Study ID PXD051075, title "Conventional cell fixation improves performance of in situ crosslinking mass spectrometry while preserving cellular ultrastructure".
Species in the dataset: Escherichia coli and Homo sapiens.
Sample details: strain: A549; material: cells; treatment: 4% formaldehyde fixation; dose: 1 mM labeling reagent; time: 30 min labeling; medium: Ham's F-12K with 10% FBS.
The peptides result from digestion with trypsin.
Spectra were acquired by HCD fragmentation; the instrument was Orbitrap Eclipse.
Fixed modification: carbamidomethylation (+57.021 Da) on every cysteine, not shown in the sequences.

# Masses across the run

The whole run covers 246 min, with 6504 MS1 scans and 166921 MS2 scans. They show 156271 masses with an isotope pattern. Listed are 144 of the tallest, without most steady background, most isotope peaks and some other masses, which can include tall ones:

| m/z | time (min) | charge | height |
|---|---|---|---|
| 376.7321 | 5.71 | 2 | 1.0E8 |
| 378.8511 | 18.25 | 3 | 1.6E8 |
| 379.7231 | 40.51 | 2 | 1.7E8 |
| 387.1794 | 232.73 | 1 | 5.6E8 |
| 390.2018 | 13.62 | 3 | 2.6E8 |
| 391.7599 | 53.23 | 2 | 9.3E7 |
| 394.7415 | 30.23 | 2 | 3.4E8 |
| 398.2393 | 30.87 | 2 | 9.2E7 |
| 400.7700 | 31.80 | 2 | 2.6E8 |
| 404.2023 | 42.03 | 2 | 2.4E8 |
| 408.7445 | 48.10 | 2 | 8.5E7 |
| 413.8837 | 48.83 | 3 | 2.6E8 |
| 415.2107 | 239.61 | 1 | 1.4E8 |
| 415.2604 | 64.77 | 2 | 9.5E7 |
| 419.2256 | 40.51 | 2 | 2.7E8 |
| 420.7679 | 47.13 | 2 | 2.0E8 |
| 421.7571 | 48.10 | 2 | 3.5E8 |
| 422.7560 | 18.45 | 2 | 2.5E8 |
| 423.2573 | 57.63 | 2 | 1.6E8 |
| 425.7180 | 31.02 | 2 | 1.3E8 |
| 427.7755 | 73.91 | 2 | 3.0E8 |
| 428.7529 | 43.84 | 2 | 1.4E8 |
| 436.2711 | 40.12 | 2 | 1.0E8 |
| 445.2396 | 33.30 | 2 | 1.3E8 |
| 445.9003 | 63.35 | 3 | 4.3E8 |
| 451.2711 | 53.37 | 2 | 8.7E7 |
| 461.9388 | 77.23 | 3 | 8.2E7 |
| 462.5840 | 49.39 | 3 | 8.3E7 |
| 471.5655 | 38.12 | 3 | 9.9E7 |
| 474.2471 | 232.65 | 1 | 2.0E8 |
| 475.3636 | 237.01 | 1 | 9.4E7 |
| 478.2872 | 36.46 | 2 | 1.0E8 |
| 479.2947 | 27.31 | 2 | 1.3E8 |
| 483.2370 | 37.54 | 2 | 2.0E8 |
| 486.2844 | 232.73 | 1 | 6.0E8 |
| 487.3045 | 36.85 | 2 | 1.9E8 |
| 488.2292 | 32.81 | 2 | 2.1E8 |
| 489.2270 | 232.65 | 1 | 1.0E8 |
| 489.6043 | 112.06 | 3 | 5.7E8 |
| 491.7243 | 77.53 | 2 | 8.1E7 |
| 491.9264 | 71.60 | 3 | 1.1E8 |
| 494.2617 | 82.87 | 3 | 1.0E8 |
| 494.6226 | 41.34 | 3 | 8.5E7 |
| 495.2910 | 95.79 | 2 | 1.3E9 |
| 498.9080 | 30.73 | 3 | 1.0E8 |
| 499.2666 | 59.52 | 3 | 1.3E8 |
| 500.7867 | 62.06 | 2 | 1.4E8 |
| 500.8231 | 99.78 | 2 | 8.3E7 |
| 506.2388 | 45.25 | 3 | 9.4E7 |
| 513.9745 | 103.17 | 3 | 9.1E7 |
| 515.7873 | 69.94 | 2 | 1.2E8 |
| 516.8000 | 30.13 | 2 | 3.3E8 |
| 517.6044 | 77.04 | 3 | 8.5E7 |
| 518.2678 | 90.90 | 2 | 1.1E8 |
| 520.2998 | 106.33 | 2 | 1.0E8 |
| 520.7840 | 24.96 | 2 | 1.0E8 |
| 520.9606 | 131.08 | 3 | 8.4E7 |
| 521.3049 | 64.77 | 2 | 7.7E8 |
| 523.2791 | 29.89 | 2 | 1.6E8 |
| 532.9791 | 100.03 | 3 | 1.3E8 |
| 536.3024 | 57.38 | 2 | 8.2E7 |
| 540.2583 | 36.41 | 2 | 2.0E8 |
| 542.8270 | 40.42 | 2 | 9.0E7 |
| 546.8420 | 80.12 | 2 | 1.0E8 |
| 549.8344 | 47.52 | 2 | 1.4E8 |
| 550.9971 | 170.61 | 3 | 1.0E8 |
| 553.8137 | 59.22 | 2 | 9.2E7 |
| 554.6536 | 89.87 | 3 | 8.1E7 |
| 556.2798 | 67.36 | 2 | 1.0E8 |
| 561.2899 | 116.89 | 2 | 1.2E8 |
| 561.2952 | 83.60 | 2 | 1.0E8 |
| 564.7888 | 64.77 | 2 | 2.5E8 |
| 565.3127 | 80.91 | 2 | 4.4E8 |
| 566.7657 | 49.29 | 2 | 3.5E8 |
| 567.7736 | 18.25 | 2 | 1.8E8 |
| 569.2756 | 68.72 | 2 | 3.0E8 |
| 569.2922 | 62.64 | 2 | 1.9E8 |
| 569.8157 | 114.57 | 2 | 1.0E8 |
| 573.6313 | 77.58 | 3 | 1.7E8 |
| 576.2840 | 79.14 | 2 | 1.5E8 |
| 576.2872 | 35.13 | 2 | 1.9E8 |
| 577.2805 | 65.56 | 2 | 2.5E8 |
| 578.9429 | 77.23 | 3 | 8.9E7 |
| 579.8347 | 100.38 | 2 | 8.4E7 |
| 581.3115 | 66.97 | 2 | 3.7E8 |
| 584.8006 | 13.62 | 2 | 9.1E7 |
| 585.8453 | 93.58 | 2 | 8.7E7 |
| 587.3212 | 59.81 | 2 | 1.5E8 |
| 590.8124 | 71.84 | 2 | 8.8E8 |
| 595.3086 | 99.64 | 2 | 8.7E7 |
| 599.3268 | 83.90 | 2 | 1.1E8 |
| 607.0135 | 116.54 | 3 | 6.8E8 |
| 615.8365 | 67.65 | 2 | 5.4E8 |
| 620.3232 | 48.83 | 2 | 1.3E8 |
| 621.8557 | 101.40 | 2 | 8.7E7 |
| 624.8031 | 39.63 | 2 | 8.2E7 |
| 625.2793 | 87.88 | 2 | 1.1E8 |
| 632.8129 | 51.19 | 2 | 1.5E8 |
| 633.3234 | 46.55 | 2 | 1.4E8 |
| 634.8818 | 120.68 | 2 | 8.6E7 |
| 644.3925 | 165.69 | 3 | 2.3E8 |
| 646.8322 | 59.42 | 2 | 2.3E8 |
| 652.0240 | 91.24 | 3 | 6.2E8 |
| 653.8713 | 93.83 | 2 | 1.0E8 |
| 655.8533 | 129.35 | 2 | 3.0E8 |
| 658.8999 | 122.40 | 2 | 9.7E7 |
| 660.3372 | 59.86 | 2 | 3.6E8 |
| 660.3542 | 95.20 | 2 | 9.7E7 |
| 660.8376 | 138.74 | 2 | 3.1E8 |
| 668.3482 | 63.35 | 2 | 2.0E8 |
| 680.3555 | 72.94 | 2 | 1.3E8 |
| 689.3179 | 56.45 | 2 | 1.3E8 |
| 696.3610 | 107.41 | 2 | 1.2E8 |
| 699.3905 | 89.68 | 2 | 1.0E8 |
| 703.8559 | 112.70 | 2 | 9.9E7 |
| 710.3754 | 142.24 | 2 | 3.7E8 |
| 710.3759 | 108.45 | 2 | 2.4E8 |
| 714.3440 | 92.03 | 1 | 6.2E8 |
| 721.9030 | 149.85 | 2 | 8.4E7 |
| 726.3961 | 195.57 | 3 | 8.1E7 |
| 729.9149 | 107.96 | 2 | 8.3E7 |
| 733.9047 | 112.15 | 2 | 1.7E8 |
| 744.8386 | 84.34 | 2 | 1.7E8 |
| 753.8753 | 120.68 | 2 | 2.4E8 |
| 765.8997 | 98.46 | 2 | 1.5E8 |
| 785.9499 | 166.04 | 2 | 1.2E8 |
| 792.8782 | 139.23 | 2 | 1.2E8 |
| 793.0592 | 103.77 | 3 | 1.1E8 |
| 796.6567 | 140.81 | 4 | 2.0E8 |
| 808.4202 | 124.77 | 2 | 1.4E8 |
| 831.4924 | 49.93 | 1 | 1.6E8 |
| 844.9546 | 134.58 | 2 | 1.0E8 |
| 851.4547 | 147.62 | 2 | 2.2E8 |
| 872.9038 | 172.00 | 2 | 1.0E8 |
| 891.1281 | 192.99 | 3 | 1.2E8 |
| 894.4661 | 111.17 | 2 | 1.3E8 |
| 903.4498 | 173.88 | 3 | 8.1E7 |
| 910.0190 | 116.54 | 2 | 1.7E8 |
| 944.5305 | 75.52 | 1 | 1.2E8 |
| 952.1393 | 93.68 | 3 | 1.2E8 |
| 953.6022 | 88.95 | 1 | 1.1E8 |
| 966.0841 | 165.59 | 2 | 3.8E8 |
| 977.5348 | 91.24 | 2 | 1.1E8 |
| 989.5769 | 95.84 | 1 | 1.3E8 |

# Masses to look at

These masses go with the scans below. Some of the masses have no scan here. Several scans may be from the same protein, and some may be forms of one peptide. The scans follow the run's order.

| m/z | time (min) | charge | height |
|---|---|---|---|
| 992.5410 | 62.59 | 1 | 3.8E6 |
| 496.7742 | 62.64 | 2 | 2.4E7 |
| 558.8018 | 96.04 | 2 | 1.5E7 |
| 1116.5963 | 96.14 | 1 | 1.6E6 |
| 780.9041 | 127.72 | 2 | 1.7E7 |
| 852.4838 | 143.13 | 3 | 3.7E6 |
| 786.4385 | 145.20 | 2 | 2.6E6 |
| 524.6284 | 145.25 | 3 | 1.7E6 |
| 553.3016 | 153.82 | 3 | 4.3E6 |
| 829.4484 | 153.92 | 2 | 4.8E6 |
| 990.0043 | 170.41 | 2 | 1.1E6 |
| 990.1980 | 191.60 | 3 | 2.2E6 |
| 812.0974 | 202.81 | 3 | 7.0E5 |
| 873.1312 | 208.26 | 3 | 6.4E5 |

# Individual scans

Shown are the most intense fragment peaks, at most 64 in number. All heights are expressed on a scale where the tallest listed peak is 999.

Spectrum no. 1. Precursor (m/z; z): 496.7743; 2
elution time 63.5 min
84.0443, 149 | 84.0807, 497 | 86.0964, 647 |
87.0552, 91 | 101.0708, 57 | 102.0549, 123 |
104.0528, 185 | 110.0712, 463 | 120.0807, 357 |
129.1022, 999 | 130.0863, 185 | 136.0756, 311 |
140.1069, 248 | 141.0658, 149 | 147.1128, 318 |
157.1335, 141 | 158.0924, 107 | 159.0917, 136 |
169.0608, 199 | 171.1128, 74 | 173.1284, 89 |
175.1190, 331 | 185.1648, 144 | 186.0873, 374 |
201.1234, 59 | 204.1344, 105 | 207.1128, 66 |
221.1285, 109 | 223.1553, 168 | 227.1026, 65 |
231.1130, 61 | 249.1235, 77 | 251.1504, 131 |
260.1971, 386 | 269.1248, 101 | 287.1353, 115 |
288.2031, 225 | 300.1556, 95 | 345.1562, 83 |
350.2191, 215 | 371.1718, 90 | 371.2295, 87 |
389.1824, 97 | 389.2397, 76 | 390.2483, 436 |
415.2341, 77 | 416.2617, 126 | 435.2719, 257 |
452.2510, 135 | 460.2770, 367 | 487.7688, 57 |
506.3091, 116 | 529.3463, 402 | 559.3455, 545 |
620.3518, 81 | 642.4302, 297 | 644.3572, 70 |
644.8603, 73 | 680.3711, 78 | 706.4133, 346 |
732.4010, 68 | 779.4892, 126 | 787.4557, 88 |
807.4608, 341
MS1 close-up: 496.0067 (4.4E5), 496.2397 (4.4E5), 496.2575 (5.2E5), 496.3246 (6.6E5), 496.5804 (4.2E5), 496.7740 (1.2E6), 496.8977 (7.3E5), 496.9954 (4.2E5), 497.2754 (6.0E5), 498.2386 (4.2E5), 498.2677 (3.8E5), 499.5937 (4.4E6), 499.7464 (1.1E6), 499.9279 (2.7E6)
Assignments: y1 +K (147.1128); y2 +L (260.1971); y3 +E (389.2397); y4 +A (460.2770); y5 +V (559.3455); y6 +F (706.4133); y7 +T (807.4608); b2 +AN (186.0873); b3 +T (287.1353); y1-H2O (129.1022); y1-NH3 (130.0863); y3-H2O (371.2295); y8-H2O(2+) (452.2510); b2-NH3 (169.0608); b3-H2O (269.1248); a2 (158.0924); p-H2O(2+) (487.7688); internal-VAE (300.1556); immonium E-H2O (84.0443); immonium K-NH3 (84.0807); immonium L/I (86.0964); immonium N (87.0552); immonium E (102.0549); immonium F (120.0807)
Peptide call: ANTFVAELK, probability 0.99
From: Malate dehydrogenase, mitochondrial (MDH2, P40926)
Likely interfering peptide: LVHIIGALR, 2+, precursor 496.32. Ions: y1 (175.1190); y2 (288.2031); b3 (350.2191); y4 (416.2617); y5 (529.3463); y6 (642.4302); y7 (779.4892)

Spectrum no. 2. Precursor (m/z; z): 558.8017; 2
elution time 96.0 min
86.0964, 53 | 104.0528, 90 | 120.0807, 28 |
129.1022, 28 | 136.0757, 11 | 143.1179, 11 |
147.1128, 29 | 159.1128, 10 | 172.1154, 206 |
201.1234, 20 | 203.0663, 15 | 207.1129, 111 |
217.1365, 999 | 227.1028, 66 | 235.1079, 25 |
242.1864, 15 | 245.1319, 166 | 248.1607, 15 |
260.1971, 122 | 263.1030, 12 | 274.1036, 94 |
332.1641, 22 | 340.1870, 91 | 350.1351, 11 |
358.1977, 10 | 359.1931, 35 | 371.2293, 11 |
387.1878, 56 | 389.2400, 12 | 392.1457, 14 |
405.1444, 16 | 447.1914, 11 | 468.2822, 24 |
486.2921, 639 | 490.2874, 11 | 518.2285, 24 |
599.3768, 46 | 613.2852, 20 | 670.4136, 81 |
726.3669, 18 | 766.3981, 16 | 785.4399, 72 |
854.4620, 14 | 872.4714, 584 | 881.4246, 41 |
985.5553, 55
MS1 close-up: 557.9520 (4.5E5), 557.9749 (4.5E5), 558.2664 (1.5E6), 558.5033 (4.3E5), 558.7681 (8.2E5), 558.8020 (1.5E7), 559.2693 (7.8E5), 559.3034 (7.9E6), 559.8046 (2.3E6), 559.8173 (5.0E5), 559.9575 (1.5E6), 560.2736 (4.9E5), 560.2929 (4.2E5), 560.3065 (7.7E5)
Assignments: y1 +K (147.1128); y2 +L (260.1971); y3 +E (389.2400); y4 +P (486.2921); y5 +I (599.3768); y6 +A (670.4136); y7 +D (785.4399); y8 +S (872.4714); y9 +I (985.5553); b2 +MI (245.1319); b3 +S (332.1641); b4 +D (447.1914); b5 +A (518.2285); y1-H2O (129.1022); y2-H2O (242.1864); y3-H2O (371.2293); y4-H2O (468.2822); y8-H2O (854.4620); a2 (217.1365); internal-IS (201.1234); internal-SD (203.0663); internal-PE (227.1028); internal-SDA (274.1036); internal-IPE (340.1870); internal-ISDA (387.1878); immonium L/I (86.0964); immonium M (104.0528)
Peptide call: MISDAIPELK, probability 0.99
From: Malate dehydrogenase, mitochondrial (MDH2, P40926)
Likely interfering peptide: SFDFEIETK, 2+, precursor 558.27. Ions: b2 (235.1079); y2 (248.1607); b3 (350.1351); y4 (490.2874); y6 (766.3981); y7 (881.4246)

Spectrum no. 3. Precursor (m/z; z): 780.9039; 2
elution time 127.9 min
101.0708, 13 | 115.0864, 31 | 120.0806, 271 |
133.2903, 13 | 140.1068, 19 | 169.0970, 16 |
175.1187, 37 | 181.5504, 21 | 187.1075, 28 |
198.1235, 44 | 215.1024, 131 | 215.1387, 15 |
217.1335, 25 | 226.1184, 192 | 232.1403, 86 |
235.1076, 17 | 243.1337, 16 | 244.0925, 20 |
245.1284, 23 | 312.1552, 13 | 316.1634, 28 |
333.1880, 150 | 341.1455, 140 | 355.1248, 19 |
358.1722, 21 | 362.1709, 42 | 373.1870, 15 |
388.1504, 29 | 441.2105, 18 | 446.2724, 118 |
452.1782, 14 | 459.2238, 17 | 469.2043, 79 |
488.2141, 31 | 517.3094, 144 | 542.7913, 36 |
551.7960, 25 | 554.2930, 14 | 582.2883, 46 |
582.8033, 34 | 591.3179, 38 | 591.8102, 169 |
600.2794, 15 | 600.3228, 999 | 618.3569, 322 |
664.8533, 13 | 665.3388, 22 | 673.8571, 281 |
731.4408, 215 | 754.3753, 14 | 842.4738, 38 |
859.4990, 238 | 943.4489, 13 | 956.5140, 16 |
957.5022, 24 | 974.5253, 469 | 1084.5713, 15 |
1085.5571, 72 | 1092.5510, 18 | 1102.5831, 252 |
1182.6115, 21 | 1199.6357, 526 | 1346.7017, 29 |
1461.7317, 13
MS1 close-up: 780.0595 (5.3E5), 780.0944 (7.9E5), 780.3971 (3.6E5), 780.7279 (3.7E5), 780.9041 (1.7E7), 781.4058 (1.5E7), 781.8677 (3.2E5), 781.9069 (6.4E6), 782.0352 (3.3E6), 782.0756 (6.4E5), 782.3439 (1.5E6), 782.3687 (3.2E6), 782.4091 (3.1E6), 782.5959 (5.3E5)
Assignments: y1 +R (175.1187); y2 +G (232.1403); y3 +T (333.1880); y4 +L (446.2724); y5 +A (517.3094); y6 +T (618.3569); y7 +L (731.4408); y8 +Q (859.4990); y9 +D (974.5253); y10 +Q (1102.5831); y10(2+) (551.7960); y11 +P (1199.6357); y11(2+) (600.3228); y12 +F (1346.7017); y12(2+) (673.8571); y13 +D (1461.7317); b2 +VD (215.1024); b3 +F (362.1709); b4 +P (459.2238); b8 (943.4489); y3-NH3 (316.1634); y8-NH3 (842.4738); y9-H2O (956.5140); y9-NH3 (957.5022); y10-H2O (1084.5713); y10-NH3 (1085.5571); y10-H2O(2+) (542.7913); y11-NH3 (1182.6115); y11-H2O(2+) (591.3179); y11-NH3(2+) (591.8102); y12-H2O(2+) (664.8533); y12-NH3(2+) (665.3388); b4-H2O (441.2105); a2 (187.1075); internal-PQ-CO (198.1235); internal-LT (215.1387); internal-FP-CO (217.1335); internal-PQ (226.1184); internal-QD (244.0925); internal-FP (245.1284); internal-PQD (341.1455); internal-FPQ (373.1870); internal-PQDQ (469.2043); internal-DFPQ (488.2141); internal-PQDQL (582.2883); immonium Q (101.0708); immonium F (120.0806)
Peptide call: VDFPQDQLTALTGR, probability 0.99
From: Malate dehydrogenase, mitochondrial (MDH2, P40926)

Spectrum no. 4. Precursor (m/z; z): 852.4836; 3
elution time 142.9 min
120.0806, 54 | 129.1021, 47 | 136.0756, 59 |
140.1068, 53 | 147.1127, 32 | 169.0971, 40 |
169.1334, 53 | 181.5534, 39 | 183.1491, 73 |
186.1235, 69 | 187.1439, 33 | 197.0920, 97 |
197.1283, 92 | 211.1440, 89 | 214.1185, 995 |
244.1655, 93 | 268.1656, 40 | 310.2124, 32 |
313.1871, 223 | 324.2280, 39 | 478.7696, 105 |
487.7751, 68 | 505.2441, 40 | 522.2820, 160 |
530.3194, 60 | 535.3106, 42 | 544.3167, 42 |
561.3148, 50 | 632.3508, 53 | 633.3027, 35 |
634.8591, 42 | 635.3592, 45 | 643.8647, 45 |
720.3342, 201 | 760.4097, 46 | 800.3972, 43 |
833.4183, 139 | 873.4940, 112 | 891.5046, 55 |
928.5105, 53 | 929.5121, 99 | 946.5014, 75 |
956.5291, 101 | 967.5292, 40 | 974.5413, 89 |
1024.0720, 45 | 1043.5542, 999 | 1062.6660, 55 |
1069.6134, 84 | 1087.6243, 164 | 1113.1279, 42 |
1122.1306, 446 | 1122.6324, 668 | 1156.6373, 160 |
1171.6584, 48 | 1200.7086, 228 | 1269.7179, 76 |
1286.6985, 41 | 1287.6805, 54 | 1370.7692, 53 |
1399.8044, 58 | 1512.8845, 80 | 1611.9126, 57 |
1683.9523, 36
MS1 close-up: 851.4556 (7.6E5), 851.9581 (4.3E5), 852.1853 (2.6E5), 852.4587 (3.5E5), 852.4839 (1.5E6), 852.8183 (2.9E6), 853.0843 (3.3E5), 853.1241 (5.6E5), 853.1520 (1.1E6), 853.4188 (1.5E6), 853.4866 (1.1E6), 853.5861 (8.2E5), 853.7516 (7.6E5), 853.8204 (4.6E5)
Assignments: y1 +K (147.1127); y2 +P (244.1655); y4 +CT (505.2441); y5 +Q (633.3027); y6 +S (720.3342); y7 +I (833.4183); y8 +L (946.5014); y9 +P (1043.5542); y9(2+) (522.2820); y10 +I (1156.6373); y11 +I (1269.7179); y11(2+) (635.3592); y12 +T (1370.7692); y14 +GK(prop) (1611.9126); y18(2+) (967.5292); y19(2+) +I (1024.0720); y21(2+) +PV (1122.1306); y22(2+) +V (1171.6584); b2 +VN (214.1185); b3 +V (313.1871); b9 (873.4940); b13(2+) (643.8647); b14 +I (1399.8044); b15 +I (1512.8845); y1-H2O (129.1021); y21-H2O(2+) (1113.1279); b2-NH3 (197.0920); b13-H2O(2+) (634.8591); a2 (186.1235); internal-VP-CO (169.1334); internal-IP-CO (183.1491); internal-VP (197.1283); internal-IP (211.1440); internal-PVI (310.2124); internal-IIP (324.2280); internal-PVIGGH (561.3148); y21(2+) M+1 (1122.6324)
Peptide call: VNVPVIGGHAGK(prop)TIIPLISQCTPK, probability 0.90
From: Malate dehydrogenase, mitochondrial (MDH2, P40926)

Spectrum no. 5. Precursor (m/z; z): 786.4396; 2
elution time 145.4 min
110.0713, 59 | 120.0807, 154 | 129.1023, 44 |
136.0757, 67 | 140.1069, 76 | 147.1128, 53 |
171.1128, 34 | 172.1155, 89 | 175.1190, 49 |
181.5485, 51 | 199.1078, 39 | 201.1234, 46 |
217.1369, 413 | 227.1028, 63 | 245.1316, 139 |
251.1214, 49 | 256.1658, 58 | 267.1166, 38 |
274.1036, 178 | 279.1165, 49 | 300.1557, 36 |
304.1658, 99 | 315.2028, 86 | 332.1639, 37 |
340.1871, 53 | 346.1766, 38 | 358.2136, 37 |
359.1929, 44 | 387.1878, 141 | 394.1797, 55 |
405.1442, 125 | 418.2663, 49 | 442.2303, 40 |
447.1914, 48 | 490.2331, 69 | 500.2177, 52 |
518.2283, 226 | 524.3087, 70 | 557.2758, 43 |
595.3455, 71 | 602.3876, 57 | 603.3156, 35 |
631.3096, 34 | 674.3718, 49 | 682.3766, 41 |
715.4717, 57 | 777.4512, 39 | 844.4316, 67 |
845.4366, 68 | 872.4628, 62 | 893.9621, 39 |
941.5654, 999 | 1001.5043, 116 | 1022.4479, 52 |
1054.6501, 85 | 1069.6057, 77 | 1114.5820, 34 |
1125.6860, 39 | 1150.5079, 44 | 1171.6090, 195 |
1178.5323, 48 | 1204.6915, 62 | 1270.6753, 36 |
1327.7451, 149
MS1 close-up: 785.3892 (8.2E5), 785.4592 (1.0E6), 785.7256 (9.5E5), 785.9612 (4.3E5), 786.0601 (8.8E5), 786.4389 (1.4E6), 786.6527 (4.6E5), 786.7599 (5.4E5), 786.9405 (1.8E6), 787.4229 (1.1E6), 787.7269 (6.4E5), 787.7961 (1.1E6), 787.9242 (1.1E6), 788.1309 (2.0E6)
Compared with scan 2, the neutral mass is about 455.28 Da heavier. The peaks in common include that scan's b2, b3, b4, b5 and y1. Moved by the same mass: scan 2's y2 to 715.4717 (y6 here), y4 to 941.5654 (y8 here), y5 to 1054.6501 (y9 here), y6 to 1125.6860 (y10 here), y8 to 1327.7451 (y12 here).
Assignments: y1 +K (147.1128); y4 +ASI (418.2663); y5 +K(prop) (602.3876); y6 +L (715.4717); y8 +PE (941.5654); y9 +I (1054.6501); y10 +A (1125.6860); y12 +SD (1327.7451); b2 +MI (245.1316); b3 +S (332.1639); b4 +D (447.1914); b5 +A (518.2283); b6 +I (631.3096); y1-H2O (129.1023); b5-H2O (500.2177); a2 (217.1369); a3 (304.1658); a5 (490.2331); a6 (603.3156); internal-PE-CO (199.1078); internal-IS (201.1234); internal-PE (227.1028); internal-K(prop)A (256.1658); internal-SDA (274.1036); internal-DAI (300.1557); internal-IPE (340.1871); internal-ISDA (387.1878); internal-PELK(prop) (524.3087); internal-PELK(prop)A (595.3455); internal-PELK(prop)AS (682.3766)
Peptide call: MISDAIPELK(prop)ASIK, probability 0.90
From: Malate dehydrogenase, mitochondrial (MDH2, P40926)

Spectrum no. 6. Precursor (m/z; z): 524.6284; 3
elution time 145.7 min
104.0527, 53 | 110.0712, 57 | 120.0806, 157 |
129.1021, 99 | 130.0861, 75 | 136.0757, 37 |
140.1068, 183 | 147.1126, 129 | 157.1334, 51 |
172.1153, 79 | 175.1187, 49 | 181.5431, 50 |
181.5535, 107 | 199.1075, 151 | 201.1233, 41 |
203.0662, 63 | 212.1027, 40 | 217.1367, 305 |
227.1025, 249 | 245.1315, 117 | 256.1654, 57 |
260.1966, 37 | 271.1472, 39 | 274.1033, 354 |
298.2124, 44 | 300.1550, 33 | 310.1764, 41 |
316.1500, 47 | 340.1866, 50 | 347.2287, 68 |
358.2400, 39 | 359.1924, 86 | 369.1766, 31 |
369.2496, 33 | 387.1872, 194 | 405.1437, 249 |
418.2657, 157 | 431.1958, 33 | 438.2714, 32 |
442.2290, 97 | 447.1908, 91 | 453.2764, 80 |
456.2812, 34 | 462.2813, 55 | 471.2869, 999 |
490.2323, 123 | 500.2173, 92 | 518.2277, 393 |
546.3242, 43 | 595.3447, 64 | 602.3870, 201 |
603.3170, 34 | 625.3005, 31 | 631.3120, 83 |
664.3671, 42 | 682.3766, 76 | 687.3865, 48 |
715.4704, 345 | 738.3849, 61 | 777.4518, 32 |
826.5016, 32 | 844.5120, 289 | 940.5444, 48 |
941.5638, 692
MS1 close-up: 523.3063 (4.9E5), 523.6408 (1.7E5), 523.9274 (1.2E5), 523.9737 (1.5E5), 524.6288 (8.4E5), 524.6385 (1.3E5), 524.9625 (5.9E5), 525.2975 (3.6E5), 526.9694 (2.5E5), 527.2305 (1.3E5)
The same neutral mass as scan 5, in a different charge state and at about the same time. Shared peaks include that scan's b4, b5, b6, y1, y4, y5, y6 and y8.
Assignments: y1 +K (147.1126); y2 +I (260.1966); y3 +S (347.2287); y4 +A (418.2657); y5 +K(prop) (602.3870); y6 +L (715.4704); y6(2+) (358.2400); y7 +E (844.5120); y8 +P (941.5638); y8(2+) (471.2869); b2 +MI (245.1315); b4 +SD (447.1908); b5 +A (518.2277); b6 +I (631.3120); y1-H2O (129.1021); y1-NH3 (130.0861); y4-NH3(2+) (201.1233); y7-H2O (826.5016); y8-H2O(2+) (462.2813); b5-H2O (500.2173); a2 (217.1367); a5 (490.2323); a6 (603.3170); internal-PE-CO (199.1075); internal-SD (203.0662); internal-PE (227.1025); internal-K(prop)A (256.1654); internal-SDA (274.1033); internal-LK(prop) (298.2124); internal-DAI (300.1550); internal-ISD (316.1500); internal-IPE (340.1866); internal-LK(prop)A (369.2496); internal-ISDA (387.1872); internal-LK(prop)AS (456.2812); internal-PELK(prop)A (595.3447); internal-PELK(prop)AS (682.3766); immonium M (104.0527)
Peptide call: MISDAIPELK(prop)ASIK, probability 0.90
From: Malate dehydrogenase, mitochondrial (MDH2, P40926)

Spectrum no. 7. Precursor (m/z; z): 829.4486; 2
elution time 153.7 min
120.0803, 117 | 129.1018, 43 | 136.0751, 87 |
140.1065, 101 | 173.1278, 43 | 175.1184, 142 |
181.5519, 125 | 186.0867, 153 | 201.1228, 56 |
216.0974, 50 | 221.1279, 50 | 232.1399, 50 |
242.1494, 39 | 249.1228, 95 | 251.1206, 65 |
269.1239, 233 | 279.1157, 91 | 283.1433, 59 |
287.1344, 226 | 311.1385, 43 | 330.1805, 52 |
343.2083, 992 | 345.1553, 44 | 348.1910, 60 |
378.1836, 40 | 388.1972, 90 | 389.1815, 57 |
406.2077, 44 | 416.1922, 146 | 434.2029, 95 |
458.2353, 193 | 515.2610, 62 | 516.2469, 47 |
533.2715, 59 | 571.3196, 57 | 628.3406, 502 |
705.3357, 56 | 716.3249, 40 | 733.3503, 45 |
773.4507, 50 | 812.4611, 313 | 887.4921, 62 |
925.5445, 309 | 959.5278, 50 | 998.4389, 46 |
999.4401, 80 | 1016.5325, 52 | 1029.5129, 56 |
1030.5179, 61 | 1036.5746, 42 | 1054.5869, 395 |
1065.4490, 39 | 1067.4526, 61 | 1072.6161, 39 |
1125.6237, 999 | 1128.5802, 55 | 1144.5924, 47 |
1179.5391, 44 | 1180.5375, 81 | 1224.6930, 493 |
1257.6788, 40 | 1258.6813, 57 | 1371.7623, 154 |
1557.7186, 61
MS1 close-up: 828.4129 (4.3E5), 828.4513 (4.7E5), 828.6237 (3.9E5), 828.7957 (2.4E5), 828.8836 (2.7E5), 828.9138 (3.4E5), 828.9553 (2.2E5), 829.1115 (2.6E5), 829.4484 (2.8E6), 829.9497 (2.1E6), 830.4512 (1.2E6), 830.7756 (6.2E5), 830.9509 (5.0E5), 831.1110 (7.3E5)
Relative to scan 1, the neutral mass is about 665.35 Da heavier. Recurring here: scan 1's b2 and b3. Moved by the same mass: that scan's y1 to 812.4611 (y7 here), y2 to 925.5445 (y8 here), y3 to 1054.5869 (y9 here), y4 to 1125.6237 (y10 here), y5 to 1224.6930 (y11 here).
Assignments: y1 +R (175.1184); y3 +PA (343.2083); y4 +D (458.2353); y5 +L (571.3196); y6 +G (628.3406); y7 +K(prop) (812.4611); y8 +L (925.5445); y9 +E (1054.5869); y10 +A (1125.6237); y11 +V (1224.6930); y12 +F (1371.7623); b2 +AN (186.0867); b3 +T (287.1344); b4 +F (434.2029); b5 +V (533.2715); b7 +AE (733.3503); y9-H2O (1036.5746); b3-H2O (269.1239); b4-H2O (416.1922); b5-H2O (515.2610); b5-NH3 (516.2469); b7-NH3 (716.3249); a4 (406.2077); internal-NT (216.0974); internal-TF-CO (221.1279); internal-K(prop)G (242.1494); internal-TF (249.1228); internal-TFV-H2O (330.1805); internal-TFV (348.1910); immonium F (120.0803)
Peptide call: ANTFVAELK(prop)GLDPAR, probability 0.90
From: Malate dehydrogenase, mitochondrial (MDH2, P40926)

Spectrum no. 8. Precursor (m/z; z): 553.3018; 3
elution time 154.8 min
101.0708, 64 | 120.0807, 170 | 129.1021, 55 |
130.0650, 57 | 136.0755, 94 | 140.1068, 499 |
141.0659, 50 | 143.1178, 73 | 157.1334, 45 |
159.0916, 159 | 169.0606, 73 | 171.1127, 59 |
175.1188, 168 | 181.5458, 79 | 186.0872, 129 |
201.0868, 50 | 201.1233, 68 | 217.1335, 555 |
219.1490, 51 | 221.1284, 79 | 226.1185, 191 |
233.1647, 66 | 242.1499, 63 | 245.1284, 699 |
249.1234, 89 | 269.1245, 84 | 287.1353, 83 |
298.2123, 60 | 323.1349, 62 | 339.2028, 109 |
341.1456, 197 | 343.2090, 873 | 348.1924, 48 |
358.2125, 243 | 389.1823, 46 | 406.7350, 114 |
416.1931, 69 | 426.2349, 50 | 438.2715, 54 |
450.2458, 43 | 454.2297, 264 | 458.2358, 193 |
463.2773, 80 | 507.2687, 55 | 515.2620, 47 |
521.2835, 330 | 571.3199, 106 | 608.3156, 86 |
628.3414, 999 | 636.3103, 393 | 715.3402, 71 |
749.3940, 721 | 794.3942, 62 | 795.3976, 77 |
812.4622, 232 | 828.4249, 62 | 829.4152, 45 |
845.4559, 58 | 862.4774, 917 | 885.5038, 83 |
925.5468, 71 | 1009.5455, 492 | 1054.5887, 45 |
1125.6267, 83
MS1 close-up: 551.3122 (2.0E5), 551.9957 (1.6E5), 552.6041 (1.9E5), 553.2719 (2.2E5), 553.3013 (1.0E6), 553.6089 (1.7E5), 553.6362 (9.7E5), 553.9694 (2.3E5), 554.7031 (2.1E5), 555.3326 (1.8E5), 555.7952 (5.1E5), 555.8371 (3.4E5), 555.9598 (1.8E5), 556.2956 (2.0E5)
The same neutral mass as scan 7, at another charge. Shared peaks include that scan's y3, y4, y5, y6, y7, y8, y9 and y10.
Assignments: y1 +R (175.1188); y3 +PA (343.2090); y4 +D (458.2358); y5 +L (571.3199); y6 +G (628.3414); y7 +K(prop) (812.4622); y7(2+) (406.7350); y8 +L (925.5468); y8(2+) (463.2773); y9 +E (1054.5887); y10 +A (1125.6267); b2 +AN (186.0872); b3 +T (287.1353); b2-NH3 (169.0606); b3-H2O (269.1245); b4-H2O (416.1931); b5-H2O (515.2620); b7-H2O (715.3402); b8-H2O (828.4249); b8-NH3 (829.4152); b9-NH3(2+) (507.2687); internal-TFV (348.1924); immonium F (120.0807)
Peptide call: ANTFVAELK(prop)GLDPAR, probability 0.90
From: Malate dehydrogenase, mitochondrial (MDH2, P40926)

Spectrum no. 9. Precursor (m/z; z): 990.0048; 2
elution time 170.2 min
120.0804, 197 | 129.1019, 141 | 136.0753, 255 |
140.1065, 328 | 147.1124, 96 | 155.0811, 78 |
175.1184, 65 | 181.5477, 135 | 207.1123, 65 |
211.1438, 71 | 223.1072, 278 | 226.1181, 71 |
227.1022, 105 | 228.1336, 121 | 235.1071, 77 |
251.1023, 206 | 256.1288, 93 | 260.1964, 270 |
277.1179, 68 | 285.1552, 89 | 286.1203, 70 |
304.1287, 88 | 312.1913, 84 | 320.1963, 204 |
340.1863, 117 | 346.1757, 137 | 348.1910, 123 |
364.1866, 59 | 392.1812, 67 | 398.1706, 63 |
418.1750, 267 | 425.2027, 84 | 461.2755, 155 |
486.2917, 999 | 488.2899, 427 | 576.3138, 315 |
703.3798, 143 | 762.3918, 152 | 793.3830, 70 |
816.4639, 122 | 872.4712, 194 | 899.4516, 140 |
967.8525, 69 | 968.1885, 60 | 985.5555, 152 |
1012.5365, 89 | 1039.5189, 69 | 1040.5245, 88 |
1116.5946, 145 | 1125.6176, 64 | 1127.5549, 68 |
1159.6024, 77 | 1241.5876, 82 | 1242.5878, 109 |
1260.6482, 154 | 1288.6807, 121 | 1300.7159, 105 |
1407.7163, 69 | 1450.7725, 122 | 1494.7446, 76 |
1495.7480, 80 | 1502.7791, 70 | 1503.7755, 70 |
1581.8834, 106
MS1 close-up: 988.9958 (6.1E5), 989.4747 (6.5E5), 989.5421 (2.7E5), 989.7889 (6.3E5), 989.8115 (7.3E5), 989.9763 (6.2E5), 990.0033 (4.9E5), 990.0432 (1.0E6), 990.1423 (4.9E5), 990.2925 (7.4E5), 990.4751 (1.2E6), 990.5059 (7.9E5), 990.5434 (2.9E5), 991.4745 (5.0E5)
Assignments: y1 +K (147.1124); y2 +L (260.1964); y4 +PE (486.2917); y8 (872.4712); y9 +I (985.5555); y10 +M (1116.5946); y11 +K(prop) (1300.7159); y1-H2O (129.1019); b3-H2O (256.1288); internal-IPE (340.1863); immonium F (120.0804)
Peptide call: VSSFEEK(prop)MISDAIPELK, probability 0.40
From: Malate dehydrogenase, mitochondrial (MDH2, P40926), if the peptide is right

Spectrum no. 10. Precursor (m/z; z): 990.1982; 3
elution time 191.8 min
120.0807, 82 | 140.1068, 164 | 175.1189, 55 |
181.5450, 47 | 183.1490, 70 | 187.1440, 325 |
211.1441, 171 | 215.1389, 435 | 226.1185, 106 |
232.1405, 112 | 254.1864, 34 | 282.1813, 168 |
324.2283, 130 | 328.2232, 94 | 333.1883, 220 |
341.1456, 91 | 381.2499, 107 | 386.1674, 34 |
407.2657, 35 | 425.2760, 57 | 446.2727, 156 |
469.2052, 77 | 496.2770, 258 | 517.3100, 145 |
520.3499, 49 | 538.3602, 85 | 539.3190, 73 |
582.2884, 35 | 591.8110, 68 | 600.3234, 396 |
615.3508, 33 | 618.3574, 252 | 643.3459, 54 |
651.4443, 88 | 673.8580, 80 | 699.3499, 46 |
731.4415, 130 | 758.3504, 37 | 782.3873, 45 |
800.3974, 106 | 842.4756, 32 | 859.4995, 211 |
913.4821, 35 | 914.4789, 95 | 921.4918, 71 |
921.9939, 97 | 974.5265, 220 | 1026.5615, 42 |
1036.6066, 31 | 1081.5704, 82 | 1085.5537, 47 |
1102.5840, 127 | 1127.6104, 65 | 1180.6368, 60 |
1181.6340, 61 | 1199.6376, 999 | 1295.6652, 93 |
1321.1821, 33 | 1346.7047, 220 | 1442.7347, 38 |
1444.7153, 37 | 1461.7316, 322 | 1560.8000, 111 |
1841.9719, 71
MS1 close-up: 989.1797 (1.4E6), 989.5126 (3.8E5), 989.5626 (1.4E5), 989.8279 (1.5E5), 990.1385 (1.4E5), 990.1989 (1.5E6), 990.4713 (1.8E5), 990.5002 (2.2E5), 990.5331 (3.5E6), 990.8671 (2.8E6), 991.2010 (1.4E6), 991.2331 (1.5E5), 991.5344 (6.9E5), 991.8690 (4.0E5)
Relative to scan 3, the neutral mass is about 1407.78 Da heavier. The peaks in common include that scan's y8, y9, y10, y11, y11(2+), y12, y12(2+) and y13.
Assignments: y1 +R (175.1189); y2 +G (232.1405); y3 +T (333.1883); y4 +L (446.2727); y5 +A (517.3100); y6 +T (618.3574); y7 +L (731.4415); y8 +Q (859.4995); y9 +D (974.5265); y10 +Q (1102.5840); y11 +P (1199.6376); y11(2+) (600.3234); y12 +F (1346.7047); y12(2+) (673.8580); y13 +D (1461.7316); y14 +V (1560.8000); y16 +PK(prop) (1841.9719); y16(2+) (921.4918); y23(2+) (1321.1821); b2 +TI (215.1389); b3 +I (328.2232); b4 +P (425.2760); b5 +L (538.3602); b6 +I (651.4443); b9 +SQC (1026.5615); b10 +T (1127.6104); y8-NH3 (842.4756); y10-NH3 (1085.5537); y11-H2O (1181.6340); y11-NH3(2+) (591.8110); y13-NH3 (1444.7153); b4-H2O (407.2657); b5-H2O (520.3499); a2 (187.1440); internal-IP-CO (183.1490); internal-IP (211.1441); internal-PQ (226.1185); internal-PK(prop)-CO (254.1864); internal-PK(prop) (282.1813); internal-IIP (324.2283); internal-PQD (341.1456); internal-PK(prop)V (381.2499); internal-PQDQ (469.2052); internal-PK(prop)VD (496.2770); internal-PLISQ (539.3190); internal-PQDQL (582.2884); internal-PK(prop)VDF (643.3459); internal-PLISQC (699.3499); immonium F (120.0807); y16(2+) M+1 (921.9939)
Peptide call: TIIPLISQCTPK(prop)VDFPQDQLTALTGR, probability 0.90
From: Malate dehydrogenase, mitochondrial (MDH2, P40926)

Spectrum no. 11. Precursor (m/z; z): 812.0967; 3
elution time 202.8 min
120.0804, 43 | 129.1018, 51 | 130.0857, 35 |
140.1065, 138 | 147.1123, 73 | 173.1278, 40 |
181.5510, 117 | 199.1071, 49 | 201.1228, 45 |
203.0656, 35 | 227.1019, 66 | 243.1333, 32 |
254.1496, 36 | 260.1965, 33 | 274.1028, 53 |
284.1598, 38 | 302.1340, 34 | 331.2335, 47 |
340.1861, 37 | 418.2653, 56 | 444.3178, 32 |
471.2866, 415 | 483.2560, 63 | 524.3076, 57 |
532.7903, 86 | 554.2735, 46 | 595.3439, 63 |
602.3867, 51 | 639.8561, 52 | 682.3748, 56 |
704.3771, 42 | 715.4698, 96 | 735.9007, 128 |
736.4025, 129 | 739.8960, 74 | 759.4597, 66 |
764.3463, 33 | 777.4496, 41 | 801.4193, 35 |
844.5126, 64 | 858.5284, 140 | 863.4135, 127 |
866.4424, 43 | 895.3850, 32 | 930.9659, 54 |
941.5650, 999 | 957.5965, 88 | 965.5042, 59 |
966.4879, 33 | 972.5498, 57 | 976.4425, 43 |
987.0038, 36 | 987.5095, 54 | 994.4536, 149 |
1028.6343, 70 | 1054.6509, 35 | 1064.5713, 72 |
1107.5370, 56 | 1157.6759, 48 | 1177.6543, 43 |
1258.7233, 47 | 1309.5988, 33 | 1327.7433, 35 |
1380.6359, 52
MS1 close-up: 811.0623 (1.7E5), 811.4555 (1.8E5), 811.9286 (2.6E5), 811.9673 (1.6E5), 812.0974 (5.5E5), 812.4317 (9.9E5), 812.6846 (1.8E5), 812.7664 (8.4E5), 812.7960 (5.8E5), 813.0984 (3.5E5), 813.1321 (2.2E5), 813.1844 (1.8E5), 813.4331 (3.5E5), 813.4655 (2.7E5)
Assignments: y1 +K (147.1123); y2 +I (260.1965); y4 +AS (418.2653); y5 +K(prop) (602.3867); y6 +L (715.4698); y7 +E (844.5126); y8 +P (941.5650); y8(2+) (471.2866); y9 +I (1054.6509); y12 +SDA (1327.7433); b7 (863.4135); b8 +M (994.4536); b9 +I (1107.5370); b9(2+) (554.2735); b11 +SD (1309.5988); b12 +A (1380.6359); y1-H2O (129.1018); y1-NH3 (130.0857); y4-NH3(2+) (201.1228); b8-H2O (976.4425); internal-PE-CO (199.1071); internal-SD (203.0656); internal-PE (227.1019); internal-EL (243.1333); internal-SDA (274.1028); internal-IPE (340.1861); internal-PELK(prop) (524.3076); internal-PELK(prop)A (595.3439); internal-PELK(prop)AS (682.3748); immonium F (120.0804)
Peptide call: VSSFEEK(prop)MISDAIPELK(prop)ASIK, probability 0.40
From: Malate dehydrogenase, mitochondrial (MDH2, P40926), if the peptide is right

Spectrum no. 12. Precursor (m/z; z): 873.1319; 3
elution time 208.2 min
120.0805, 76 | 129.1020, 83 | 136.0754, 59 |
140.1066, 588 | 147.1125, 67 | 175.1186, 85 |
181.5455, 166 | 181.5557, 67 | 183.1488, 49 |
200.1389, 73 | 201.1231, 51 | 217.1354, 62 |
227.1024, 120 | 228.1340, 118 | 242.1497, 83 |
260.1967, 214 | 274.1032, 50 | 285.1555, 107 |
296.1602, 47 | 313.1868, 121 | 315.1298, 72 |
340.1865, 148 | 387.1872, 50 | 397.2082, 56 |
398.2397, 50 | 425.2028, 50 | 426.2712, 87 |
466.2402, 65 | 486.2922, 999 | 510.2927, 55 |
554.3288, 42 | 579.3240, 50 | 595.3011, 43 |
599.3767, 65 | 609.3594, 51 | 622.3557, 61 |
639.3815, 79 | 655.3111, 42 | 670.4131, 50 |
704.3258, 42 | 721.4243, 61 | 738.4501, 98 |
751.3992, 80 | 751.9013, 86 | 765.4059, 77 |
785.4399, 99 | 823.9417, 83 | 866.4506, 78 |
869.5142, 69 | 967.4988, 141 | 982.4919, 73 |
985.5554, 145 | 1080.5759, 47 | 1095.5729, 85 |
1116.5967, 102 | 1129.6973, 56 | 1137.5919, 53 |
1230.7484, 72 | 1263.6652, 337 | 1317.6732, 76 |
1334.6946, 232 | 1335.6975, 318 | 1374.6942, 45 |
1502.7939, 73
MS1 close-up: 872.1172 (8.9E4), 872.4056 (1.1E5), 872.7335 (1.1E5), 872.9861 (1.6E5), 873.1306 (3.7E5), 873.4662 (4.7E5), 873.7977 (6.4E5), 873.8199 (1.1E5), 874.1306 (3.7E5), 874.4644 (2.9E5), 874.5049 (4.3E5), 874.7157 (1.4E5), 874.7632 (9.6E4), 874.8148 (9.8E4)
Relative to scan 2, this peptide measures about 1500.79 Da heavier. Recurring here: scan 2's y1, y2, y4, y5, y6, y7 and y9.
Assignments: y1 +K (147.1125); y2 +L (260.1967); y4 +PE (486.2922); y5 +I (599.3767); y6 +A (670.4131); y7 +D (785.4399); y9 +IS (985.5554); y10 +M (1116.5967); b2 +NL (228.1340); b3 +G (285.1555); b4 +I (398.2397); b6 +GK(prop) (639.3815); b7 +V (738.4501); b12 (1317.6732); b13(2+) +K(prop) (751.3992); y1-H2O (129.1020); b6-NH3 (622.3557); b7-NH3 (721.4243); a2 (200.1389); internal-SDA (274.1032); internal-IPE (340.1865); internal-ISDA (387.1872); internal-DAIP (397.2082); immonium F (120.0805); b13(2+) M+1 (751.9013)
Peptide call: NLGIGK(prop)VSSFEEK(prop)MISDAIPELK, probability 0.90
From: Malate dehydrogenase, mitochondrial (MDH2, P40926)

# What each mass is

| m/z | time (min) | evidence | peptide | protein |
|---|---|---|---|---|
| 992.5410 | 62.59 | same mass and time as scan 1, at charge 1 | ANTFVAELK | MDH2 |
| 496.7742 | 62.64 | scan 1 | ANTFVAELK | MDH2 |
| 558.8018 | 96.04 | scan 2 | MISDAIPELK | MDH2 |
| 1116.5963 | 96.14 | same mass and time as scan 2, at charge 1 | MISDAIPELK | MDH2 |
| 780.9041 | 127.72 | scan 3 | VDFPQDQLTALTGR | MDH2 |
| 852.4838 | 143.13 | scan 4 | VNVPVIGGHAGK(prop)TIIPLISQCTPK | MDH2 |
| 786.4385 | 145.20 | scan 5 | MISDAIPELK(prop)ASIK | MDH2 |
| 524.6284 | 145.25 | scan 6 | MISDAIPELK(prop)ASIK | MDH2 |
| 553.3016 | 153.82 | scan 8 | ANTFVAELK(prop)GLDPAR | MDH2 |
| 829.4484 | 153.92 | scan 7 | ANTFVAELK(prop)GLDPAR | MDH2 |
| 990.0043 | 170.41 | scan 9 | VSSFEEK(prop)MISDAIPELK (only a guess) | MDH2, if the peptide is right |
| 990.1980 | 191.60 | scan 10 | TIIPLISQCTPK(prop)VDFPQDQLTALTGR | MDH2 |
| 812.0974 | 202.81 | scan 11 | VSSFEEK(prop)MISDAIPELK(prop)ASIK (only a guess) | MDH2, if the peptide is right |
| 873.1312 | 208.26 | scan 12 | NLGIGK(prop)VSSFEEK(prop)MISDAIPELK | MDH2 |

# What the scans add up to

- Scans 1, 2, 3, 4, 5, 6, 7, 8, 10 and 12: 8 peptides of Malate dehydrogenase, mitochondrial (MDH2, P40926). These scans cover residues 177-229 and 302-328 of its 338 residues. Scans 9 and 11 may belong here too.